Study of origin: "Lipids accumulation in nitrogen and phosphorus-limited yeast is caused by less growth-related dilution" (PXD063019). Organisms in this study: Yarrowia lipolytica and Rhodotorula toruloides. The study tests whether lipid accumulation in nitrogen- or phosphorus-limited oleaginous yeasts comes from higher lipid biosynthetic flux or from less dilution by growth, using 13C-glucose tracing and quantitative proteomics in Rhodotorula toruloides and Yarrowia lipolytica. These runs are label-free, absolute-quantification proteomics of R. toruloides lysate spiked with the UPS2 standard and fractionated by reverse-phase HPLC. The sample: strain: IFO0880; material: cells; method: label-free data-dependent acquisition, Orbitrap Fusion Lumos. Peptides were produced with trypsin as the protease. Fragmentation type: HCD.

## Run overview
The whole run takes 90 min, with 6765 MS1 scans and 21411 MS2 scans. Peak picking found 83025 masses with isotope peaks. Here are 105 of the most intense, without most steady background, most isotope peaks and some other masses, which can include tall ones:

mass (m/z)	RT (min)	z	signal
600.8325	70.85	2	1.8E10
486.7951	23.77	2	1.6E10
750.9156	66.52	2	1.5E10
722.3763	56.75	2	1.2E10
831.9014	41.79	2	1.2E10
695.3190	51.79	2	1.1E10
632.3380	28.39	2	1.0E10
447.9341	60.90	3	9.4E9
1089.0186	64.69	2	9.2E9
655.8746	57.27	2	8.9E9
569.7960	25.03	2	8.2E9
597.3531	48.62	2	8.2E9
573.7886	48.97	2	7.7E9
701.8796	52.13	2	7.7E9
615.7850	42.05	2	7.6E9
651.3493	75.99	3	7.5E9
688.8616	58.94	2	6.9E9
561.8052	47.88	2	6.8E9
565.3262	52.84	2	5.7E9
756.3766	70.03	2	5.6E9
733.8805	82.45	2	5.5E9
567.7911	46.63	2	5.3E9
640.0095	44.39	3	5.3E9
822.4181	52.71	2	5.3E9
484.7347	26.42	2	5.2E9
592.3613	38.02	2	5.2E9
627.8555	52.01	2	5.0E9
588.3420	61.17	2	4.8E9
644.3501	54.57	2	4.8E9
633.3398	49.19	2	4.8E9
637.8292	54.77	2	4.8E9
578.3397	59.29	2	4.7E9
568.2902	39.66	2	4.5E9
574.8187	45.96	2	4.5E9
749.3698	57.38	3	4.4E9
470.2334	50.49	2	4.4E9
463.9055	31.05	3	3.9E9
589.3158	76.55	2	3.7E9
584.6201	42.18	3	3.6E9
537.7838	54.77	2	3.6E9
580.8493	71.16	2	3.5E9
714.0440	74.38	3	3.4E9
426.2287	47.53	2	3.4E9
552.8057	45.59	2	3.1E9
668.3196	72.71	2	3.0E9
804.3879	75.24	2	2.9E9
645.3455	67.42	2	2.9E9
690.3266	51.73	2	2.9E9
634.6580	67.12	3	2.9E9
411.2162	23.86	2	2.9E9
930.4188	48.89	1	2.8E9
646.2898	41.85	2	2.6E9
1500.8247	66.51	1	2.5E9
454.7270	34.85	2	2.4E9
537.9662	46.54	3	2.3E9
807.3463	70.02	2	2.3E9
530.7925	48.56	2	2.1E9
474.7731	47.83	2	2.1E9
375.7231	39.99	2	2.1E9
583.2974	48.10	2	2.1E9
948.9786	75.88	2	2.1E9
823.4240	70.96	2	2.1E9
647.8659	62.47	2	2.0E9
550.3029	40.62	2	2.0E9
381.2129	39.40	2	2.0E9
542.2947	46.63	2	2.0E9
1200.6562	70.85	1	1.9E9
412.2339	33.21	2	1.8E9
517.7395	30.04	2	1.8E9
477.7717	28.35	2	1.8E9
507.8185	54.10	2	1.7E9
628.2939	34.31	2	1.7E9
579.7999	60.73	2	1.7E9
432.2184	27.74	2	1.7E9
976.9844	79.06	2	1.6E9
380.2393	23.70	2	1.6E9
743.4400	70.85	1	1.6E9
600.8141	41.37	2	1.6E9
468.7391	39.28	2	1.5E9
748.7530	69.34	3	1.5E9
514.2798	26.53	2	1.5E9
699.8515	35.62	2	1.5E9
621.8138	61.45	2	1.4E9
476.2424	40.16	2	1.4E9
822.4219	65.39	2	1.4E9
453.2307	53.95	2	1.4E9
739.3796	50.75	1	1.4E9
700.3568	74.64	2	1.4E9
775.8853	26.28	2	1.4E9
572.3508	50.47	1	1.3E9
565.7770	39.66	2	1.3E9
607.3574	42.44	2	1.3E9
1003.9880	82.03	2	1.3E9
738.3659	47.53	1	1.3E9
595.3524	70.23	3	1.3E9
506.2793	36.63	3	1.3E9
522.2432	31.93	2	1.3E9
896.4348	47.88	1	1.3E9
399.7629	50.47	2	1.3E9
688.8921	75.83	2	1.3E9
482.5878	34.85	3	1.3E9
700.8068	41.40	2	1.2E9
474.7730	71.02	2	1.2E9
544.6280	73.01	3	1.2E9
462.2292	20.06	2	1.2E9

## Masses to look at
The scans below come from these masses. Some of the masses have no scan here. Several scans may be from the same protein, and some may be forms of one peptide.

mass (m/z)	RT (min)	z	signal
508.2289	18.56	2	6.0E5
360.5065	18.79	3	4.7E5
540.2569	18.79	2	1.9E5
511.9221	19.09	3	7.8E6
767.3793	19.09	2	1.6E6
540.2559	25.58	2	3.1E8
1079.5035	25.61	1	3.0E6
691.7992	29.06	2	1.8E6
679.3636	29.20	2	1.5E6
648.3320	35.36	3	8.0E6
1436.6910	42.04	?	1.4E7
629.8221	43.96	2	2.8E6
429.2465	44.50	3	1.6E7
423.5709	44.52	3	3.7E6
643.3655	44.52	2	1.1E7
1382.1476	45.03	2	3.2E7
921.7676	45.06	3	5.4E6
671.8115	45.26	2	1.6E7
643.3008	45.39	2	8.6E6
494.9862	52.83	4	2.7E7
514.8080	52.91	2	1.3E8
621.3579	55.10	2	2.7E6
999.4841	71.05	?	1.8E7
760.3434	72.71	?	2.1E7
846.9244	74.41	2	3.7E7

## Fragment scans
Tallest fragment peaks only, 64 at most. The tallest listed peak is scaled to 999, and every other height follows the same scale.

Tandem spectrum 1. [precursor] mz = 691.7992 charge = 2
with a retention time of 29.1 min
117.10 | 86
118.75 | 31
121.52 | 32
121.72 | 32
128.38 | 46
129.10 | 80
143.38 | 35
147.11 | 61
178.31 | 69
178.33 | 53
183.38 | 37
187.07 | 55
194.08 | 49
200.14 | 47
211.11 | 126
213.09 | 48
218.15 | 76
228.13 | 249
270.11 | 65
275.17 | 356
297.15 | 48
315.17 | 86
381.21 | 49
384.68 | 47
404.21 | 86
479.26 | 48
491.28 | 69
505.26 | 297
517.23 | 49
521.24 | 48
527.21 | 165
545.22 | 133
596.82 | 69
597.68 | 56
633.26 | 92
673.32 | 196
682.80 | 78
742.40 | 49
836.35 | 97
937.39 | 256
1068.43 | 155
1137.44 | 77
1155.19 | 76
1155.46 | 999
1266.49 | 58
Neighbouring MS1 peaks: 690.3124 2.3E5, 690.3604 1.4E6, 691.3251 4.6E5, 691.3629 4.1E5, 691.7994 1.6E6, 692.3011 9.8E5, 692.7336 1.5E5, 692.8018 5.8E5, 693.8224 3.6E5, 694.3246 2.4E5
Possible peptides:
#1 VQSMTADEMGGEK [99%]
Ions assigned:
| m/z | ion |
|---|---|
| 1155.46 | y(11) |
| 937.39 | y(9) |
| 228.13 | b(2) |
| 1068.43 | y(10) |
| 211.11 | b(2)-NH3 |
| 836.35 | y(8) |
| 633.26 | y(6)-NH3 |
| 315.17 | b(3) |
| 129.10 | y(1)-H2O |
| 682.80 | p-H2O²⁺ |
| 1137.44 | y(11)-H2O |
| 147.11 | y(1) |
| 1266.49 | y(12)-NH3 |
| 187.07 | internal AD |
| 521.24 | y(5) |
| 297.15 | b(3)-H2O |
| 200.14 | a(2) |

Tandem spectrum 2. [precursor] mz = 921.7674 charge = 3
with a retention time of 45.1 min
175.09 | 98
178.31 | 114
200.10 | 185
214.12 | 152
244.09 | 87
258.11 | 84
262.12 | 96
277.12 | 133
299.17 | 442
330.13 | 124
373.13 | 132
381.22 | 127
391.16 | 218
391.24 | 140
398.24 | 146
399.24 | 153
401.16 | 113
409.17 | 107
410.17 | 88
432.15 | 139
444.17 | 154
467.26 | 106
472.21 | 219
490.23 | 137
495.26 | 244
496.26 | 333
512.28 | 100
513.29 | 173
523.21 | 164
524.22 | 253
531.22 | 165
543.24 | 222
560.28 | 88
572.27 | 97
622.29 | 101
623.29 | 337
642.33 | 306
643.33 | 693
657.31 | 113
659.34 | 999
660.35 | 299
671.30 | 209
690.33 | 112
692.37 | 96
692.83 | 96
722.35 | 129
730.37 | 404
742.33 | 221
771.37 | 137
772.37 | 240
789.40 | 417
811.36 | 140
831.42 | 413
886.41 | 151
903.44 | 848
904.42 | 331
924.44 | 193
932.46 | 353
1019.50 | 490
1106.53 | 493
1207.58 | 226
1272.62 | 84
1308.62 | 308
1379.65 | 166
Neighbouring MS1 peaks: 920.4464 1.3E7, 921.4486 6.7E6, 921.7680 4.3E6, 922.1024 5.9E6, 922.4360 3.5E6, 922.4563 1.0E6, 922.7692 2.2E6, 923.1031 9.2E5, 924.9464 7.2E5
Possible peptides:
#1 VDDAAAQASLGGADAAATTSSTTAPTGDAAK [99%]
Ions assigned:
| m/z | ion |
|---|---|
| 659.34 | y(7) |
| 1106.53 | y(12) |
| 1019.50 | y(11) |
| 299.17 | internal LGGA |
| 831.42 | y(9) |
| 730.37 | y(8) |
| 932.46 | y(10) |
| 1308.62 | y(14) |
| 1207.58 | y(13) |
| 543.24 | b(6) |
| 742.33 | b(8) |
| 472.21 | b(5) |
| 671.30 | b(7) |
| 924.44 | b(10)-H2O |
| 1379.65 | y(15) |
| 214.12 | internal AAA |
| 811.36 | b(9)-H2O |
| 373.13 | internal DDAA |
| 330.13 | b(3) |
| 401.16 | b(4) |
| 690.33 | y(15)²⁺ |
| 244.09 | internal GAD |
| 258.11 | internal DAA |

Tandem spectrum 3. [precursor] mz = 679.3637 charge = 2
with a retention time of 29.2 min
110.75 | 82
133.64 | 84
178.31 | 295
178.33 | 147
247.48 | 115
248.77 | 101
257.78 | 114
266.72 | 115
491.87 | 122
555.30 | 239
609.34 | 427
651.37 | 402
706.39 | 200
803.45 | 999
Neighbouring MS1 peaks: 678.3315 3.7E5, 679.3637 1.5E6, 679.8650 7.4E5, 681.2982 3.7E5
Possible peptides:
#1 ANQQLPPPPPGNK [90%]
Ions assigned:
| m/z | ion |
|---|---|
| 803.45 | y(8) |
| 609.34 | y(6) |
| 555.30 | b(5) |
| 706.39 | y(7) |

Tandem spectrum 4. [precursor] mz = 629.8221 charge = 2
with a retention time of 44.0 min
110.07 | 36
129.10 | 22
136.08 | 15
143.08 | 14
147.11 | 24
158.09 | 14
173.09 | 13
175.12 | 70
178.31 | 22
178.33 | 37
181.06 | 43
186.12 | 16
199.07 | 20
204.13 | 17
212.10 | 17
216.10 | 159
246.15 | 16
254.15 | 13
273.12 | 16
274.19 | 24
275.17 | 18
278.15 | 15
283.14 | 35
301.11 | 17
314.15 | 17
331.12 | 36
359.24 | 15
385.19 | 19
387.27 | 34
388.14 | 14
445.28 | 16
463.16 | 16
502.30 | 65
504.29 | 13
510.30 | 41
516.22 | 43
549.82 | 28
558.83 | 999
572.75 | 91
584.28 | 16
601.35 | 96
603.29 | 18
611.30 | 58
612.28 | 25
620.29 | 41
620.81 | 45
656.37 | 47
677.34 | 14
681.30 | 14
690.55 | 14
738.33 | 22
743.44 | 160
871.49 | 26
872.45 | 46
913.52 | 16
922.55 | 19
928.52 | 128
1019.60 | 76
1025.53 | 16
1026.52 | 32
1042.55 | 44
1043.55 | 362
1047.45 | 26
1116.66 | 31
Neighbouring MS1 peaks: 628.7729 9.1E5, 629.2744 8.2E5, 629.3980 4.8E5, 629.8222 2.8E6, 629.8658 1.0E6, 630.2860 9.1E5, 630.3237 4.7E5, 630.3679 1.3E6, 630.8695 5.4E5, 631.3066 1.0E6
Possible peptides:
#1 SQDGQLQDIVR [99%]
Ions assigned:
| m/z | ion |
|---|---|
| 1043.55 | y(9) |
| 743.44 | y(6) |
| 216.10 | b(2) |
| 928.52 | y(8) |
| 175.12 | y(1) |
| 502.30 | y(4) |
| 620.81 | p-H2O²⁺ |
| 331.12 | b(3) |
| 387.27 | y(3) |
| 1026.52 | y(9)-NH3 |
| 871.49 | y(7) |
| 274.19 | y(2) |
| 199.07 | b(2)-NH3 |
| 301.11 | internal QDG |
| 1025.53 | y(9)-H2O |
| 158.09 | y(1)-NH3 |
| 388.14 | b(4) |

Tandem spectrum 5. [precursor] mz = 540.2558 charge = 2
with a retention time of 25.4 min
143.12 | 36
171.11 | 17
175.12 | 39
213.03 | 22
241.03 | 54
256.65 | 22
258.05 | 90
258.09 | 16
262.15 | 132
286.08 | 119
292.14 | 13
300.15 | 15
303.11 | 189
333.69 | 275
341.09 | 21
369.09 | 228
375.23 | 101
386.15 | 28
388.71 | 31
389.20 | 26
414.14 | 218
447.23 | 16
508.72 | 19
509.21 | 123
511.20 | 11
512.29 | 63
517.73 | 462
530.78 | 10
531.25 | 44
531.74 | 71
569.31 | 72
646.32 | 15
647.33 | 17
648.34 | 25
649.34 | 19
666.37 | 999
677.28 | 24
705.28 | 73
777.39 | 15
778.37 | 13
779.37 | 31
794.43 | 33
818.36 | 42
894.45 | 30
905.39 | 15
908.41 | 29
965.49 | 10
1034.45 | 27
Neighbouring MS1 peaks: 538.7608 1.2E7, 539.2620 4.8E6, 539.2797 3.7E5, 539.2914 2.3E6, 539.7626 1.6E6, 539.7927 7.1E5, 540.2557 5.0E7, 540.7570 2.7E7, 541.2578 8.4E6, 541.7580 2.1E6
Possible peptides:
#1 C(nem)GQPGHISR [99%]
Ions assigned:
| m/z | ion |
|---|---|
| 666.37 | y(6) |
| 333.69 | y(6)²⁺ |
| 414.14 | b(3) |
| 262.15 | y(2) |
| 286.08 | b(2) |
| 375.23 | y(3) |
| 705.28 | b(6) |
| 569.31 | y(5) |
| 531.74 | p-NH3²⁺ |
| 512.29 | y(4) |
| 531.25 | p-H2O²⁺ |
| 818.36 | b(7) |
| 175.12 | y(1) |
| 794.43 | y(7) |
| 388.71 | y(7)-H2O²⁺ |
| 386.15 | a(3) |
| 389.20 | y(7)-NH3²⁺ |
| 677.28 | a(6) |
| 256.65 | y(4)²⁺ |
| 649.34 | y(6)-NH3 |
| 258.09 | a(2) |
| 905.39 | b(8) |
| 292.14 | internal PGH |
| 511.20 | b(4) |

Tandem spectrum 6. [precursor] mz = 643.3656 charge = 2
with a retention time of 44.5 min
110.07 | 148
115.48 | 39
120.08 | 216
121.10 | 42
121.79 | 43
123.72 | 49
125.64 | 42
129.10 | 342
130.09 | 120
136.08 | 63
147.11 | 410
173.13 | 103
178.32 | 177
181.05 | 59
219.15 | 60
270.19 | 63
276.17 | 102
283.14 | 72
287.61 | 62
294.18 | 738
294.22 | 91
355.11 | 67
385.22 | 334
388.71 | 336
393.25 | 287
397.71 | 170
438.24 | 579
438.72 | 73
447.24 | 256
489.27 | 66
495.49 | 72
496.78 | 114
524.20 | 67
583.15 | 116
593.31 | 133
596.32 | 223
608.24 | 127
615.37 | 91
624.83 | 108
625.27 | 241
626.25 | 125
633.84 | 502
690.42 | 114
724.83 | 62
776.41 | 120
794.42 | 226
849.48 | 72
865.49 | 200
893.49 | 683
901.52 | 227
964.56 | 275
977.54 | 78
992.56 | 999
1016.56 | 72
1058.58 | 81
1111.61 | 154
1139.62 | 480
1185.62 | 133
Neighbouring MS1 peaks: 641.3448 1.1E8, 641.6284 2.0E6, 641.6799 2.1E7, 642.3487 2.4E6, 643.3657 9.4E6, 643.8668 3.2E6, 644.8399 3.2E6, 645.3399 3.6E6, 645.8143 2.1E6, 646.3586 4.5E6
Possible peptides:
#1 LRDPNPTVVFK [99%]
Ions assigned:
| m/z | ion |
|---|---|
| 992.56 | b(9) |
| 294.18 | y(2) |
| 893.49 | b(8) |
| 438.24 | b(8)-H2O²⁺ |
| 1139.62 | b(10) |
| 147.11 | y(1) |
| 129.10 | y(1)-H2O |
| 388.71 | b(7)-H2O²⁺ |
| 385.22 | b(3) |
| 393.25 | y(3) |
| 964.56 | a(9) |
| 447.24 | b(8)²⁺ |
| 901.52 | y(8) |
| 794.42 | b(7) |
| 596.32 | b(5) |
| 120.08 | immonium F |
| 865.49 | a(8) |
| 397.71 | b(7)²⁺ |
| 130.09 | y(1)-NH3 |
| 776.41 | b(7)-H2O |
| 496.78 | b(9)²⁺ |
| 690.42 | y(6) |
| 276.17 | y(2)-H2O |
| 1016.56 | y(9) |
| 270.19 | b(2) |

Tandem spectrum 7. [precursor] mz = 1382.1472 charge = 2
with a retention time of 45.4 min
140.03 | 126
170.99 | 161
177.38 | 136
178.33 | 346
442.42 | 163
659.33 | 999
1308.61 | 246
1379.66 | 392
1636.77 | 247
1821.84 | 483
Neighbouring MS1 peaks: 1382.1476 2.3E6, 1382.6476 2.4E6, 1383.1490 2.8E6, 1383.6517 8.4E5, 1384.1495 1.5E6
Possible peptides:
#1 VDDAAAQASLGGADAAATTSSTTAPTGDAAK [60%]
Ions assigned:
| m/z | ion |
|---|---|
| 659.33 | y(7) |
| 1821.84 | y(21) |
| 1379.66 | y(15) |
| 1636.77 | y(18) |

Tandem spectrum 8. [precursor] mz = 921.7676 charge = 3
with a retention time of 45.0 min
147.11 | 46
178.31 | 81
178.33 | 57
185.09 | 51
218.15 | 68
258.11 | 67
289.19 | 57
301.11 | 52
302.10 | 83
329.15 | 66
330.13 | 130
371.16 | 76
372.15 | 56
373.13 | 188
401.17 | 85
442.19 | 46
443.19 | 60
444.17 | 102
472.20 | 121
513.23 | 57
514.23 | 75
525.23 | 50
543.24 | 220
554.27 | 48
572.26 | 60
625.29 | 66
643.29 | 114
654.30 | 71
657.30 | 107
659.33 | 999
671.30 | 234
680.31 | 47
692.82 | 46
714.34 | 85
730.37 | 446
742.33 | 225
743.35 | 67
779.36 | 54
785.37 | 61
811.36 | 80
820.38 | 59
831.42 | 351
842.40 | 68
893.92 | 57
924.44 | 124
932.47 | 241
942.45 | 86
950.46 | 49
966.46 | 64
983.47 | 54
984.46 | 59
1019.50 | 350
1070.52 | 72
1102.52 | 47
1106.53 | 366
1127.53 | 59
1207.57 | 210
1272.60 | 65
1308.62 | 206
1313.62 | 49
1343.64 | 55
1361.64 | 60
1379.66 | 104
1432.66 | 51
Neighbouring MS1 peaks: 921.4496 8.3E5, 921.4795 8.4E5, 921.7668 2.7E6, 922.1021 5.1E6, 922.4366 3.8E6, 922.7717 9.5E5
Same precursor as scan 2 and at about the same time. Recurring here: that scan's y(8), y(9), y(10), y(11), y(12), y(13), y(14) and y(15).
Possible peptides:
#1 VDDAAAQASLGGADAAATTSSTTAPTGDAAK [99%]
Ions assigned:
| m/z | ion |
|---|---|
| 659.33 | y(7) |
| 730.37 | y(8) |
| 1106.53 | y(12) |
| 831.42 | y(9) |
| 1019.50 | y(11) |
| 932.47 | y(10) |
| 671.30 | b(7) |
| 742.33 | b(8) |
| 543.24 | b(6) |
| 1207.57 | y(13) |
| 1308.62 | y(14) |
| 373.13 | internal DDAA |
| 330.13 | b(3) |
| 924.44 | b(10)-H2O |
| 472.20 | b(5) |
| 1379.66 | y(15) |
| 942.45 | b(10) |
| 401.17 | b(4) |
| 714.34 | a(8) |
| 302.10 | internal DDA |
| 811.36 | b(9)-H2O |
| 218.15 | y(2) |
| 258.11 | internal DAA |
| 329.15 | internal DAAA |
| 1127.53 | b(13) |
| 513.23 | internal PTGDAA |
| 289.19 | y(3) |
| 301.11 | internal GGAD |
| 525.23 | b(6)-H2O |
| 1102.52 | y(25)-NH3²⁺ |
| 147.11 | y(1) |
| 442.19 | internal PTGDA |

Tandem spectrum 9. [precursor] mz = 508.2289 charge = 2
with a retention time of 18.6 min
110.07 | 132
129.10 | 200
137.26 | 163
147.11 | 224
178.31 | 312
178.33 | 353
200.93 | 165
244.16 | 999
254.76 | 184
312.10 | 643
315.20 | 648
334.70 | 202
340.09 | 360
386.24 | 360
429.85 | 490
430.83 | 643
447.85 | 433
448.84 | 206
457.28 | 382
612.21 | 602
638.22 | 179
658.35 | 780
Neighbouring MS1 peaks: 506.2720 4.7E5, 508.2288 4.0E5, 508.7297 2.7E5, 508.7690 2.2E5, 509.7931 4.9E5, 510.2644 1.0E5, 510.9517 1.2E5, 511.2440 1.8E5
Possible peptides:
#1 EC(nem)SNAAAPK [99%]
Ions assigned:
| m/z | ion |
|---|---|
| 244.16 | y(2) |
| 658.35 | y(7) |
| 315.20 | y(3) |
| 612.21 | b(5)-H2O |
| 457.28 | y(5) |
| 340.09 | b(2)-H2O |
| 386.24 | y(4) |
| 147.11 | y(1) |
| 129.10 | y(1)-H2O |

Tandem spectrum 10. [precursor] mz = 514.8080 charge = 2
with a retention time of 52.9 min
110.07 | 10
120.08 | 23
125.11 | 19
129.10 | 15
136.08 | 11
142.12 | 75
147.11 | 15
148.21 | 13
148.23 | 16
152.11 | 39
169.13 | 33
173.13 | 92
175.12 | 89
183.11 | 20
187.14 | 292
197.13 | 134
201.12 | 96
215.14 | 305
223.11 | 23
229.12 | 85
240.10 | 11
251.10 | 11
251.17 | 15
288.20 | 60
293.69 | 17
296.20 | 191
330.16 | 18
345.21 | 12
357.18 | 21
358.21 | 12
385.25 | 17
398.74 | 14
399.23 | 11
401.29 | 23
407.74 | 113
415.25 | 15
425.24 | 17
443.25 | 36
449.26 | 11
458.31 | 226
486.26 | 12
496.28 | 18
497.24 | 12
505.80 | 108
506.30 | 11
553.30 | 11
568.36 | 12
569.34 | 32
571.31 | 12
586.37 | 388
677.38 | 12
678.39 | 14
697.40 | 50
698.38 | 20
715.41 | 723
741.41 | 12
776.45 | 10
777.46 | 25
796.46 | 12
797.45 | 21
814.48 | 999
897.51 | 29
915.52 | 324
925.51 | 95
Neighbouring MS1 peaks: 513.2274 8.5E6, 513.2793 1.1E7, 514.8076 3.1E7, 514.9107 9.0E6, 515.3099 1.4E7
Possible peptides:
#1 LTVEQGLLR [99%]
Ions assigned:
| m/z | ion |
|---|---|
| 814.48 | y(7) |
| 715.41 | y(6) |
| 586.37 | y(5) |
| 915.52 | y(8) |
| 215.14 | b(2) |
| 187.14 | a(2) |
| 458.31 | y(4) |
| 296.20 | b(3)-H2O |
| 197.13 | b(2)-H2O |
| 407.74 | y(7)²⁺ |
| 505.80 | p-H2O²⁺ |
| 201.12 | internal TV |
| 173.13 | internal TV-CO |
| 175.12 | y(1) |
| 229.12 | internal VE |
| 288.20 | y(2) |
| 697.40 | y(6)-H2O |
| 443.25 | b(4) |
| 569.34 | y(5)-NH3 |
| 897.51 | y(8)-H2O |
| 401.29 | y(3) |
| 357.18 | internal VEQ |
| 797.45 | y(7)-NH3 |
| 183.11 | internal TV-H2O |
| 698.38 | y(6)-NH3 |
| 330.16 | internal TVE |
| 293.69 | y(5)²⁺ |
| 425.24 | b(4)-H2O |
| 415.25 | a(4) |
| 398.74 | y(7)-H2O²⁺ |
| 571.31 | b(5) |
| 358.21 | y(6)²⁺ |
| 741.41 | b(7) |
| 796.46 | y(7)-H2O |
| 506.30 | p-NH3²⁺ |
| 399.23 | y(7)-NH3²⁺ |
| 449.26 | y(8)-H2O²⁺ |
| 553.30 | b(5)-H2O |

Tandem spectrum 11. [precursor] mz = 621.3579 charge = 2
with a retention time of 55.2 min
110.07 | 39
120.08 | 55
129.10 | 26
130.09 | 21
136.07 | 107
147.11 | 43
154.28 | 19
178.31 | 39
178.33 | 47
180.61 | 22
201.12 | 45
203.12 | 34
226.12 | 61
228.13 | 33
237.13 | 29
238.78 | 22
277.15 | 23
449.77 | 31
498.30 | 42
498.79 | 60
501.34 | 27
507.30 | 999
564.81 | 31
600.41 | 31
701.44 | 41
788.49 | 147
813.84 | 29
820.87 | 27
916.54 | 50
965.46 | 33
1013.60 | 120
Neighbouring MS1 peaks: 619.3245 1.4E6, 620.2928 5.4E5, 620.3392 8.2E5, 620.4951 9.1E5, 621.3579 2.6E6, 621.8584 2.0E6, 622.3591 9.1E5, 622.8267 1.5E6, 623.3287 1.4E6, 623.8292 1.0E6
Possible peptides:
#1 IDPQSTVIQLK [99%]
Ions assigned:
| m/z | ion |
|---|---|
| 507.30 | y(9)²⁺ |
| 788.49 | y(7) |
| 1013.60 | y(9) |
| 226.12 | internal PQ |
| 498.79 | y(9)-NH3²⁺ |
| 916.54 | y(8) |
| 201.12 | a(2) |
| 147.11 | y(1) |
| 498.30 | y(9)-H2O²⁺ |
| 701.44 | y(6) |
| 564.81 | y(10)²⁺ |
| 449.77 | y(8)-H2O²⁺ |
| 600.41 | y(5) |
| 501.34 | y(4) |
| 129.10 | y(1)-H2O |
| 130.09 | y(1)-NH3 |

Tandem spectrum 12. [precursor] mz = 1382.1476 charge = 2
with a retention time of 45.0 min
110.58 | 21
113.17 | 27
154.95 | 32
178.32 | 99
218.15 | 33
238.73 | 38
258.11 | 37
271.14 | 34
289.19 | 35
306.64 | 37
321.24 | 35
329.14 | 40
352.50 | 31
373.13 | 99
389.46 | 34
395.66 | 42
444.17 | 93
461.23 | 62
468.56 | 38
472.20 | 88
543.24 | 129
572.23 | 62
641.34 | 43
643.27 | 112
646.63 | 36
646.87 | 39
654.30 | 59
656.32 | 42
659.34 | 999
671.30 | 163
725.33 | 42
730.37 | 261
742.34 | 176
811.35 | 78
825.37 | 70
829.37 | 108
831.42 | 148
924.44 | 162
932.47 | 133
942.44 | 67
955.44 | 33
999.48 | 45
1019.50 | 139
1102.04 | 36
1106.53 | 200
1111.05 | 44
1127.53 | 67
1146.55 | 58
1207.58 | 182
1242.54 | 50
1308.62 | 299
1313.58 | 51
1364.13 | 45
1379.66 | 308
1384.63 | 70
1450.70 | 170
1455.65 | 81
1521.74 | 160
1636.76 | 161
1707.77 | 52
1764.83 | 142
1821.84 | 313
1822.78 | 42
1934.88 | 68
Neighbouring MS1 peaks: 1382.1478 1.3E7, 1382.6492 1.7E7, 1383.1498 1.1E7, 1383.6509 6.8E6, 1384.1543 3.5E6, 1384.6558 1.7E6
Same neutral mass as scan 2, at another charge and at about the same time. Shared peaks include scan 2's y(8), y(9), y(10), y(11), y(12), y(13), y(14) and y(15).
Possible peptides:
#1 VDDAAAQASLGGADAAATTSSTTAPTGDAAK [99%]
Ions assigned:
| m/z | ion |
|---|---|
| 659.34 | y(7) |
| 1821.84 | y(21) |
| 1379.66 | y(15) |
| 1308.62 | y(14) |
| 730.37 | y(8) |
| 1106.53 | y(12) |
| 1207.58 | y(13) |
| 742.34 | b(8) |
| 1450.70 | y(16) |
| 671.30 | b(7) |
| 924.44 | b(10)-H2O |
| 1636.76 | y(18) |
| 1521.74 | y(17) |
| 831.42 | y(9) |
| 1764.83 | y(20) |
| 1019.50 | y(11) |
| 932.47 | y(10) |
| 543.24 | b(6) |
| 829.37 | b(9) |
| 373.13 | internal DDAA |
| 472.20 | b(5) |
| 1455.65 | b(17) |
| 811.35 | b(9)-H2O |
| 1384.63 | b(16) |
| 1127.53 | b(13) |
| 942.44 | b(10) |
| 461.23 | y(5) |
| 1146.55 | y(26)²⁺ |
| 1313.58 | b(15) |
| 1242.54 | b(14) |
| 999.48 | b(11) |
| 329.14 | internal DAAA |
| 258.11 | internal DAA |
| 1102.04 | y(25)-H2O²⁺ |
| 289.19 | y(3) |
| 271.14 | internal AAQ |
| 218.15 | y(2) |

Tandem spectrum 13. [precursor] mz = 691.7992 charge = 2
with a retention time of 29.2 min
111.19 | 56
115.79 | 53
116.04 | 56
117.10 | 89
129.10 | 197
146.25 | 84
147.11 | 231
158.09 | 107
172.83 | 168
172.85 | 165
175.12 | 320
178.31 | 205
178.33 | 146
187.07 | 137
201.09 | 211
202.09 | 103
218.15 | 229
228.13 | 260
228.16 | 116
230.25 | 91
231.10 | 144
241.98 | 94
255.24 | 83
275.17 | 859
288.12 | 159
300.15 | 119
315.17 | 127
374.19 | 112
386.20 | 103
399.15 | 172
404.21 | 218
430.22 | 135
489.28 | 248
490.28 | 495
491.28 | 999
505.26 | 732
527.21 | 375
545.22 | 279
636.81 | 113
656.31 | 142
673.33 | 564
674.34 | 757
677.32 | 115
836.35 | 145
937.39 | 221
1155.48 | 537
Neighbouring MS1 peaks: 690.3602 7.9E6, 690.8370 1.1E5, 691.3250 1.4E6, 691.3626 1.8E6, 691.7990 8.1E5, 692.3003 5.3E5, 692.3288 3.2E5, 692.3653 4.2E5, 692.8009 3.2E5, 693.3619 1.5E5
The same precursor as scan 1 and at about the same time. Shared peaks include scan 1's b(2), b(3), y(1), y(8), y(9) and y(11).
Possible peptides:
#1 VQSMTADEMGGEK [90%]
Ions assigned:
| m/z | ion |
|---|---|
| 1155.48 | y(11) |
| 228.13 | b(2) |
| 147.11 | y(1) |
| 937.39 | y(9) |
| 129.10 | y(1)-H2O |
| 836.35 | y(8) |
| 315.17 | b(3) |

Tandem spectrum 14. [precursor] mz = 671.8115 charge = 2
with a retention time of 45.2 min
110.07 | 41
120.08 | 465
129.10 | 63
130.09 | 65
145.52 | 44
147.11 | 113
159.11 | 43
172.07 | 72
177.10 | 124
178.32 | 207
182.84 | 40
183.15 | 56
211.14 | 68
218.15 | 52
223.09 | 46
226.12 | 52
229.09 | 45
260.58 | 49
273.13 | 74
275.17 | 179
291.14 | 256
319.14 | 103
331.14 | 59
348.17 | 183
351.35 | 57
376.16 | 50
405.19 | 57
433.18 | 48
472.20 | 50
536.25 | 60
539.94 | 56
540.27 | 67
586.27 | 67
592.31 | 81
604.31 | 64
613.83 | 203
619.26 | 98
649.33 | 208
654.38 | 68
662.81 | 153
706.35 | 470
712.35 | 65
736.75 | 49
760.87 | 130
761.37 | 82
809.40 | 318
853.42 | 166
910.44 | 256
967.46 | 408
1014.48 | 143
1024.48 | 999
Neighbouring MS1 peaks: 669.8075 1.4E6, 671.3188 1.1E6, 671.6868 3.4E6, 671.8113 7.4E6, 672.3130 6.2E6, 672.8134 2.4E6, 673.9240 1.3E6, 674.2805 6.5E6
Possible peptides:
#1 GGGFGGGFGGPGYGAK [99%]
Ions assigned:
| m/z | ion |
|---|---|
| 1024.48 | y(12) |
| 706.35 | y(8) |
| 120.08 | immonium F |
| 967.46 | y(11) |
| 910.44 | y(10) |
| 291.14 | a(4) |
| 649.33 | y(7) |
| 348.17 | a(5) |
| 275.17 | y(3) |
| 853.42 | y(9) |
| 662.81 | p-H2O²⁺ |
| 147.11 | y(1) |
| 319.14 | b(4) |
| 619.26 | b(8)-H2O |
| 592.31 | y(6) |
| 172.07 | b(3) |
| 586.27 | y(13)²⁺ |
| 130.09 | y(1)-NH3 |
| 129.10 | y(1)-H2O |
| 405.19 | a(6) |
| 218.15 | y(2) |
| 376.16 | b(5) |
| 472.20 | b(7)-H2O |
| 433.18 | b(6) |

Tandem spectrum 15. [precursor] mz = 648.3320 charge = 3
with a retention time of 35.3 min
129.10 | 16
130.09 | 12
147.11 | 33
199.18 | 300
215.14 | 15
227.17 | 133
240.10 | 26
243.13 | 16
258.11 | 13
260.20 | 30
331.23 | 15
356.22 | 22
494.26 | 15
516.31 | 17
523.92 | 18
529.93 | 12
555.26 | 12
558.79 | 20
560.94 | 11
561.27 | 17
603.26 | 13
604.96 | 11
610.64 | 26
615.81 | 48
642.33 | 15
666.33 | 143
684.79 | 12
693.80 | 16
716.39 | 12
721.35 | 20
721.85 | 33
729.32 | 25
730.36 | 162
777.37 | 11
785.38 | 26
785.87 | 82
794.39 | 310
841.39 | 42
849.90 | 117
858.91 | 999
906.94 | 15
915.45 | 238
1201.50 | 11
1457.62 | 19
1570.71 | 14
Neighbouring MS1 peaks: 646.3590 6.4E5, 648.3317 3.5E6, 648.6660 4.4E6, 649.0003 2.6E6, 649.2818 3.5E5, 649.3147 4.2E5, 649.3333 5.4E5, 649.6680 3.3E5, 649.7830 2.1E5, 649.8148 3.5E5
Possible peptides:
#1 LLEQQTNERDAENAALK [99%]
Ions assigned:
| m/z | ion |
|---|---|
| 858.91 | y(15)²⁺ |
| 794.39 | y(14)²⁺ |
| 199.18 | a(2) |
| 915.45 | y(16)²⁺ |
| 730.36 | y(13)²⁺ |
| 666.33 | y(12)²⁺ |
| 227.17 | b(2) |
| 849.90 | y(15)-H2O²⁺ |
| 785.87 | y(14)-NH3²⁺ |
| 615.81 | y(11)²⁺ |
| 721.85 | y(13)-NH3²⁺ |
| 147.11 | y(1) |
| 260.20 | y(2) |
| 610.64 | y(16)³⁺ |
| 785.38 | y(14)-H2O²⁺ |
| 240.10 | internal EQ-H2O |
| 356.22 | b(3) |
| 558.79 | y(10)²⁺ |
| 721.35 | y(13)-H2O²⁺ |
| 516.31 | y(5) |
| 243.13 | internal LE |
| 129.10 | y(1)-H2O |
| 906.94 | y(16)-NH3²⁺ |
| 494.26 | y(9)²⁺ |
| 215.14 | internal LE-CO |
| 642.33 | p-H2O³⁺ |
| 331.23 | y(3) |
| 258.11 | internal EQ |
| 529.93 | y(14)³⁺ |
| 716.39 | y(7) |
| 130.09 | y(1)-NH3 |

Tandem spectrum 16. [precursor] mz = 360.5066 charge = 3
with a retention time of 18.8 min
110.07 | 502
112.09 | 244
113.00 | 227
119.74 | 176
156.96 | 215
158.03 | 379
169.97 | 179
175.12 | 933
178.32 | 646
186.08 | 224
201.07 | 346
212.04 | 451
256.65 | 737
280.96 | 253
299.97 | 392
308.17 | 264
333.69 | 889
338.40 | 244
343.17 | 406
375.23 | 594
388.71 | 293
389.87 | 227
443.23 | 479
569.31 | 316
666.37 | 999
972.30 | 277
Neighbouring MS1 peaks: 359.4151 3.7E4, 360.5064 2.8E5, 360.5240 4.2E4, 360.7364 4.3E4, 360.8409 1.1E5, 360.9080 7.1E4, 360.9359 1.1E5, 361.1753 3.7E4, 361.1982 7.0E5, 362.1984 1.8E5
Same neutral mass as scan 5, at another charge, but 7 min earlier. The peaks in common include that scan's y(1), y(3), y(4)²⁺, y(5), y(6) and y(6)²⁺.
Possible peptides:
#1 C(nem)GQPGHISR [99%]
Ions assigned:
| m/z | ion |
|---|---|
| 666.37 | y(6) |
| 175.12 | y(1) |
| 333.69 | y(6)²⁺ |
| 256.65 | y(4)²⁺ |
| 375.23 | y(3) |
| 110.07 | immonium H |
| 201.07 | a(1) |
| 569.31 | y(5) |
| 388.71 | y(7)-H2O²⁺ |
| 308.17 | internal GHI |
| 112.09 | immonium R-NH3 |

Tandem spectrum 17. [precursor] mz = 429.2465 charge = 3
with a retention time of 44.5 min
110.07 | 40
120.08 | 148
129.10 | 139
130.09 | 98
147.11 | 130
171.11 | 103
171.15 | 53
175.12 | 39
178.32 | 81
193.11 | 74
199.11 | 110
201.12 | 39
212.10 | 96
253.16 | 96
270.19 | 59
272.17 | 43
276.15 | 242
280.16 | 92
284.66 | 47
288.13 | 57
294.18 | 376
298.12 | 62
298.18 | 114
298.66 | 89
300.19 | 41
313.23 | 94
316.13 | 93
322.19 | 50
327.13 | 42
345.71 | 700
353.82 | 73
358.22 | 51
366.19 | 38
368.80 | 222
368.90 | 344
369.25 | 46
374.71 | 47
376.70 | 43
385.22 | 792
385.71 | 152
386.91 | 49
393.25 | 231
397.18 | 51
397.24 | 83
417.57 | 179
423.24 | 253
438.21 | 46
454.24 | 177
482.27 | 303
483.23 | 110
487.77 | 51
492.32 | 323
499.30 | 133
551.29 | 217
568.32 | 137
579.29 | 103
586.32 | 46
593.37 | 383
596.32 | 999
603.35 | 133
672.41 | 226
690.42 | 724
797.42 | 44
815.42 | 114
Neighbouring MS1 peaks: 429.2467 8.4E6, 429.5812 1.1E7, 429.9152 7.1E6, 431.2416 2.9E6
Same neutral mass as scan 6, in a different charge state and at about the same time. The peaks in common include scan 6's b(2), b(3), b(5), y(1), y(2), y(3) and y(6).
Possible peptides:
#1 LRDPNPTVVFK [99%]
Ions assigned:
| m/z | ion |
|---|---|
| 596.32 | b(5) |
| 385.22 | b(3) |
| 690.42 | y(6) |
| 345.71 | y(6)²⁺ |
| 593.37 | y(5) |
| 294.18 | y(2) |
| 492.32 | y(4) |
| 482.27 | b(4) |
| 423.24 | p-H2O³⁺ |
| 393.25 | y(3) |
| 672.41 | y(6)-H2O |
| 120.08 | immonium F |
| 129.10 | y(1)-H2O |
| 568.32 | a(5) |
| 147.11 | y(1) |
| 298.18 | internal PTV |
| 483.23 | internal RDPN |
| 199.11 | internal PT |
| 579.29 | b(5)-NH3 |
| 171.11 | internal PT-CO |
| 130.09 | y(1)-NH3 |
| 212.10 | internal PN |
| 253.16 | b(2)-NH3 |
| 280.16 | internal PTV-H2O |
| 298.66 | b(5)²⁺ |
| 397.24 | internal PTVV |
| 193.11 | b(3)²⁺ |
| 270.19 | b(2) |
| 487.77 | b(9)-H2O²⁺ |
| 327.13 | internal DPN |
| 300.19 | internal TVV |
| 201.12 | internal TV |

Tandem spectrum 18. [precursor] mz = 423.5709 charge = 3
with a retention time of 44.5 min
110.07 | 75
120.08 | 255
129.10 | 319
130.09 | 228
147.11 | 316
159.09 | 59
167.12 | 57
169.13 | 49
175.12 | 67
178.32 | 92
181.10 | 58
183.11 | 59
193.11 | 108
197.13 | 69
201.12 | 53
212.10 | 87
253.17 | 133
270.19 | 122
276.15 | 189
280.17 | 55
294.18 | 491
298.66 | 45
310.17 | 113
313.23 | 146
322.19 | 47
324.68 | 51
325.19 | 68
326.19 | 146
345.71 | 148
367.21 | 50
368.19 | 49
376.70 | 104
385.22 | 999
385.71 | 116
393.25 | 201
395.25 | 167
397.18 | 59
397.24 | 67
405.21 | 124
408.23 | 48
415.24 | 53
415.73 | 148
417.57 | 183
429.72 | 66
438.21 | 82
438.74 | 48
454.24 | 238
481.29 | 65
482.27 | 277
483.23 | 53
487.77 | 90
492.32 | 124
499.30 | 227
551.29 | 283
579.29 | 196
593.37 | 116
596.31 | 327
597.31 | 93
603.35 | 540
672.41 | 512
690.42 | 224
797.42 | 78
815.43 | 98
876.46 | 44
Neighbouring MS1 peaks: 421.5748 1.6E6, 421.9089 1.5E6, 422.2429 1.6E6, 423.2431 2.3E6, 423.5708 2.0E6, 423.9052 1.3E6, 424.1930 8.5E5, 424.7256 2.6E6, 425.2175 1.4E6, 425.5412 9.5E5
Relative to scan 6, the neutral mass is about 17.03 Da lighter. Recurring here: that scan's b(2), b(3), y(1), y(2), y(3) and y(6). Shifted by that mass: scan 6's b(5) to 579.29, b(8) to 876.46.
Possible peptides:
#1 LRDPN(-nh3)PTVVFK [75%]
Ions assigned:
| m/z | ion |
|---|---|
| 385.22 | b(3) |
| 672.41 | y(6)-H2O |
| 294.18 | y(2) |
| 129.10 | y(1)-H2O |
| 147.11 | y(1) |
| 551.29 | a(5) |
| 482.27 | b(4) |
| 120.08 | immonium F |
| 130.09 | y(1)-NH3 |
| 690.42 | y(6) |
| 393.25 | y(3) |
| 579.29 | b(5) |
| 417.57 | p-H2O³⁺ |
| 345.71 | y(6)²⁺ |
| 253.17 | b(2)-NH3 |
| 492.32 | y(4) |
| 270.19 | b(2) |
| 593.37 | y(5) |
| 385.71 | y(7)-NH3²⁺ |
| 193.11 | b(3)²⁺ |
| 197.13 | y(3)²⁺ |
| 397.24 | internal PTVV |
| 429.72 | b(8)-H2O²⁺ |
| 183.11 | internal TV-H2O |
| 201.12 | internal TV |
| 367.21 | b(3)-H2O |
| 368.19 | b(3)-NH3 |
| 876.46 | b(8) |

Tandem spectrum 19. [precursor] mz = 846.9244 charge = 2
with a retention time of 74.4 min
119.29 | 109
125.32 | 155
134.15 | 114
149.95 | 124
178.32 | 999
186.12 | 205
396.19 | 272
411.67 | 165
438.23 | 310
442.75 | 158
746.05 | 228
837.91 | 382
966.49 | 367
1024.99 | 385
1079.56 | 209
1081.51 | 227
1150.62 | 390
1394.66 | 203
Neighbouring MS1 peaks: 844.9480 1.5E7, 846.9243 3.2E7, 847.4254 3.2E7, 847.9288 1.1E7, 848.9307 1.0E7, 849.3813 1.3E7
Possible peptides:
#1 QGLDEALDNTVVSFGK [90%]
Ions assigned:
| m/z | ion |
|---|---|
| 1150.62 | y(11) |
| 837.91 | p-H2O²⁺ |
| 966.49 | y(9) |
| 438.23 | y(4) |
| 396.19 | b(4)-H2O |
| 1079.56 | y(10) |
| 186.12 | y(2)-H2O |
| 1394.66 | y(13) |

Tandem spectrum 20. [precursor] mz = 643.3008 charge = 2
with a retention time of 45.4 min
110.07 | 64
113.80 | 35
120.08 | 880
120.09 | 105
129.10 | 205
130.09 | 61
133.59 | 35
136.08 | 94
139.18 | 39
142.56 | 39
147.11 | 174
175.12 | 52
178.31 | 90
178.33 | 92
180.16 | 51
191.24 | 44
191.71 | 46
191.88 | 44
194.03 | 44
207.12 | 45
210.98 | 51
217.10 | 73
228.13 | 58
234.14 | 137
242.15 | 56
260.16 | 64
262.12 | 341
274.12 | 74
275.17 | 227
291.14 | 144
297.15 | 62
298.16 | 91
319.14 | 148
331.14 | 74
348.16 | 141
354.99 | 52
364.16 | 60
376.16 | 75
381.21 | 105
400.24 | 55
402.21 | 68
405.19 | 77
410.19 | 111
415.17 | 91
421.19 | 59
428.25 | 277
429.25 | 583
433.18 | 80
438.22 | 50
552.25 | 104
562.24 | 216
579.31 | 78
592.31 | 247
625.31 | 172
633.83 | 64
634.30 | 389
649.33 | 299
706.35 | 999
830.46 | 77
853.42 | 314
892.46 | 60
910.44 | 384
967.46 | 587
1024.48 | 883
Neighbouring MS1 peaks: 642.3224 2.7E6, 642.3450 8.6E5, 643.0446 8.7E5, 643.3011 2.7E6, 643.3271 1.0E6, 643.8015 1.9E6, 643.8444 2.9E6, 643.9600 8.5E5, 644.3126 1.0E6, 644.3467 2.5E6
Compared with scan 14, the neutral mass is about 57.02 Da lighter. The peaks in common include scan 14's y(3), y(6), y(7), y(8), y(9), y(10), y(11) and y(12). Shifted by that mass: that scan's b(4) to 262.12 (b(3) here), b(5) to 319.14 (b(4) here), b(6) to 376.16 (b(5) here).
Possible peptides:
#1 GGFGGGFGGPGYGAK [99%]
Ions assigned:
| m/z | ion |
|---|---|
| 706.35 | y(8) |
| 1024.48 | y(12) |
| 120.08 | immonium F |
| 967.46 | y(11) |
| 634.30 | p-H2O²⁺ |
| 910.44 | y(10) |
| 262.12 | b(3) |
| 853.42 | y(9) |
| 649.33 | y(7) |
| 592.31 | y(6) |
| 275.17 | y(3) |
| 562.24 | b(7)-H2O |
| 129.10 | y(1)-H2O |
| 147.11 | y(1) |
| 319.14 | b(4) |
| 291.14 | a(4) |
| 348.16 | a(5) |
| 136.08 | immonium Y |
| 415.17 | b(6)-H2O |
| 433.18 | b(6) |
| 405.19 | a(6) |
| 376.16 | b(5) |
| 130.09 | y(1)-NH3 |

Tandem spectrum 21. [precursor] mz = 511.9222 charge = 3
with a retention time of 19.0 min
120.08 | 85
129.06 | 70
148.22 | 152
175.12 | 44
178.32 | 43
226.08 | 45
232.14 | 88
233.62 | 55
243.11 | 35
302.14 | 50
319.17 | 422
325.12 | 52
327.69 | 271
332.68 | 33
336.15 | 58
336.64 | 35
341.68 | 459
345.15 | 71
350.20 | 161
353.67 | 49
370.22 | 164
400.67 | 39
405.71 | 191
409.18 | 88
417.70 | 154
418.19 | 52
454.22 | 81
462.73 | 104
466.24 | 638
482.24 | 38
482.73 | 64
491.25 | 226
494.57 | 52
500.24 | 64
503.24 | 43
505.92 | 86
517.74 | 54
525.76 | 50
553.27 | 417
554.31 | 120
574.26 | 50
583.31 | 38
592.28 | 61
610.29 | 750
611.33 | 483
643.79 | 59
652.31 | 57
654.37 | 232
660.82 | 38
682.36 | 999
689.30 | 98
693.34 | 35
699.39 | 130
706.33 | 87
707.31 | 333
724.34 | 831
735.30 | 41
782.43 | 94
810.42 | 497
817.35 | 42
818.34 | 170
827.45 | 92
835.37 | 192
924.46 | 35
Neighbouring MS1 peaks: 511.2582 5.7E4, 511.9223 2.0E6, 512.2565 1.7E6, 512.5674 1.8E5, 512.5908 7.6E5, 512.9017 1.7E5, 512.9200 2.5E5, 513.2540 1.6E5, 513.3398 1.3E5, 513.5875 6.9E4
Possible peptides:
#1 GGVRPSGAQNGSFSGR [99%]
Ions assigned:
| m/z | ion |
|---|---|
| 682.36 | b(8) |
| 724.34 | y(7) |
| 610.29 | y(6) |
| 466.24 | y(4) |
| 810.42 | b(9) |
| 611.33 | b(7) |
| 341.68 | b(8)²⁺ |
| 319.17 | y(3) |
| 553.27 | y(5) |
| 707.31 | y(7)-NH3 |
| 654.37 | a(8) |
| 491.25 | b(11)²⁺ |
| 835.37 | y(8)-NH3 |
| 405.71 | b(9)²⁺ |
| 370.22 | b(4) |
| 417.70 | y(8)-H2O²⁺ |
| 554.31 | b(6) |
| 462.73 | b(10)²⁺ |
| 782.43 | a(9) |
| 232.14 | y(2) |
| 706.33 | y(7)-H2O |
| 505.92 | p-H2O³⁺ |
| 120.08 | immonium F |
| 454.22 | b(10)-NH3²⁺ |
| 129.06 | internal GA |
| 482.73 | b(11)-NH3²⁺ |
| 592.28 | y(6)-H2O |
| 652.31 | y(13)-NH3²⁺ |
| 233.62 | y(4)²⁺ |
| 418.19 | y(8)-NH3²⁺ |
| 302.14 | y(3)-NH3 |
| 574.26 | y(12)-NH3²⁺ |
| 525.76 | b(12)-H2O²⁺ |
| 353.67 | y(7)-H2O²⁺ |
| 175.12 | y(1) |
| 660.82 | y(13)²⁺ |
| 482.24 | b(11)-H2O²⁺ |
| 924.46 | b(10) |
| 243.11 | internal QN |
| 332.68 | b(8)-H2O²⁺ |

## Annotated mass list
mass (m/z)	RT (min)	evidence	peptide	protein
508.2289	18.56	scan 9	EC(nem)SNAAAPK	RHTO0S02e14202g1_1 (A0A061AIK3)
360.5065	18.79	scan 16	C(nem)GQPGHISR	RHTO0S02e14202g1_1 (A0A061AIK3)
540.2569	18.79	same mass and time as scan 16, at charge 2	C(nem)GQPGHISR	RHTO0S02e14202g1_1 (A0A061AIK3)
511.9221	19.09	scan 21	GGVRPSGAQNGSFSGR	DnaJ homologue subfamily C member 28 conserved domain-containing protein (A0A2T0A5R2)
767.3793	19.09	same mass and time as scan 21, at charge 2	GGVRPSGAQNGSFSGR	DnaJ homologue subfamily C member 28 conserved domain-containing protein (A0A2T0A5R2)
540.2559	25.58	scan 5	C(nem)GQPGHISR	RHTO0S02e14202g1_1 (A0A061AIK3)
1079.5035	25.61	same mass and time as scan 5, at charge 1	C(nem)GQPGHISR	RHTO0S02e14202g1_1 (A0A061AIK3)
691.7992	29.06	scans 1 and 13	VQSMTADEMGGEK	DnaJ homologue subfamily C member 28 conserved domain-containing protein (A0A2T0A5R2)
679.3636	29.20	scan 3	ANQQLPPPPPGNK	BY PROTMAP: gi|342319567|gb|EGU11514.1| Signal transducer [Rhodotorula glutinis ATCC 204091] (A0A0K3CF94)
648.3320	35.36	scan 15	LLEQQTNERDAENAALK	BY PROTMAP: gi|342319567|gb|EGU11514.1| Signal transducer [Rhodotorula glutinis ATCC 204091] (A0A0K3CF94)
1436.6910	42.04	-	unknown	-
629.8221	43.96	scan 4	SQDGQLQDIVR	BY PROTMAP: gi|342320129|gb|EGU12072.1| ENTH domain-containing protein [Rhodotorula glutinis ATCC 204091] (A0A0K3CG07)
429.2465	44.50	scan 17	LRDPNPTVVFK	BY PROTMAP: gi|342320129|gb|EGU12072.1| ENTH domain-containing protein [Rhodotorula glutinis ATCC 204091] (A0A0K3CG07)
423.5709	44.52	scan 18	LRDPN(-nh3)PTVVFK (uncertain)	BY PROTMAP: gi|342320129|gb|EGU12072.1| ENTH domain-containing protein [Rhodotorula glutinis ATCC 204091] (A0A0K3CG07), if the peptide is right
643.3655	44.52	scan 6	LRDPNPTVVFK	BY PROTMAP: gi|342320129|gb|EGU12072.1| ENTH domain-containing protein [Rhodotorula glutinis ATCC 204091] (A0A0K3CG07)
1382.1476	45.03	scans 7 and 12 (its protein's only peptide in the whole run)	VDDAAAQASLGGADAAATTSSTTAPTGDAAK	BY PROTMAP: gi|472581270|gb|EMS19014.1| protein phosphatase [Rhodosporidium toruloides NP11] gi|647399928|emb|CDR44912.1| RHTO0S10e03092g1_1 [Rhodosporidium toruloides] (A0A0K3CG44) (rests on one peptide)
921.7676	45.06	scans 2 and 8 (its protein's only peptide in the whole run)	VDDAAAQASLGGADAAATTSSTTAPTGDAAK	BY PROTMAP: gi|472581270|gb|EMS19014.1| protein phosphatase [Rhodosporidium toruloides NP11] gi|647399928|emb|CDR44912.1| RHTO0S10e03092g1_1 [Rhodosporidium toruloides] (A0A0K3CG44) (rests on one peptide)
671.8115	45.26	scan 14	GGGFGGGFGGPGYGAK	RHTO0S02e14202g1_1 (A0A061AIK3)
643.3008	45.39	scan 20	GGFGGGFGGPGYGAK	RHTO0S02e14202g1_1 (A0A061AIK3)
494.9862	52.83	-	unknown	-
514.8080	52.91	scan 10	LTVEQGLLR	BY PROTMAP: gi|342320129|gb|EGU12072.1| ENTH domain-containing protein [Rhodotorula glutinis ATCC 204091] (A0A0K3CG07)
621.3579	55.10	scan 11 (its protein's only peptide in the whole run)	IDPQSTVIQLK	Tubulin-folding cofactor B (A0A0K3CNL0) (rests on one peptide)
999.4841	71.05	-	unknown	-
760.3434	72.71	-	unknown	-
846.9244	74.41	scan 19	QGLDEALDNTVVSFGK	BY PROTMAP: gi|342319567|gb|EGU11514.1| Signal transducer [Rhodotorula glutinis ATCC 204091] (A0A0K3CF94)

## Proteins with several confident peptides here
- Scans 1, 13 and 21: 2 peptides of DnaJ homologue subfamily C member 28 conserved domain-containing protein (AAT19DRAFT_16063, A0A2T0A5R2). These scans cover residues 218-233 and 445-457 of its 494 residues.
- Scans 3, 15 and 19: 3 peptides of BY PROTMAP: gi|342319567|gb|EGU11514.1| Signal transducer [Rhodotorula glutinis ATCC 204091] (FGENESH: predicted gene_6.25, A0A0K3CF94). These scans cover residues 180-196, 652-667 and 1460-1472 of its 1758 residues.
- Scans 4, 6, 10 and 17: 3 peptides of BY PROTMAP: gi|342320129|gb|EGU12072.1| ENTH domain-containing protein [Rhodotorula glutinis ATCC 204091] (FGENESH: predicted gene_3.443, A0A0K3CG07). These scans cover residues 70-80, 86-96 and 171-179 of its 893 residues. Scan 18 may belong here too.
- Scans 5, 9, 14, 16 and 20: 4 peptides of RHTO0S02e14202g1_1 (RHTO0S_02e14202g, A0A061AIK3). These scans cover residues 27-44 and 110-125 of its 191 residues.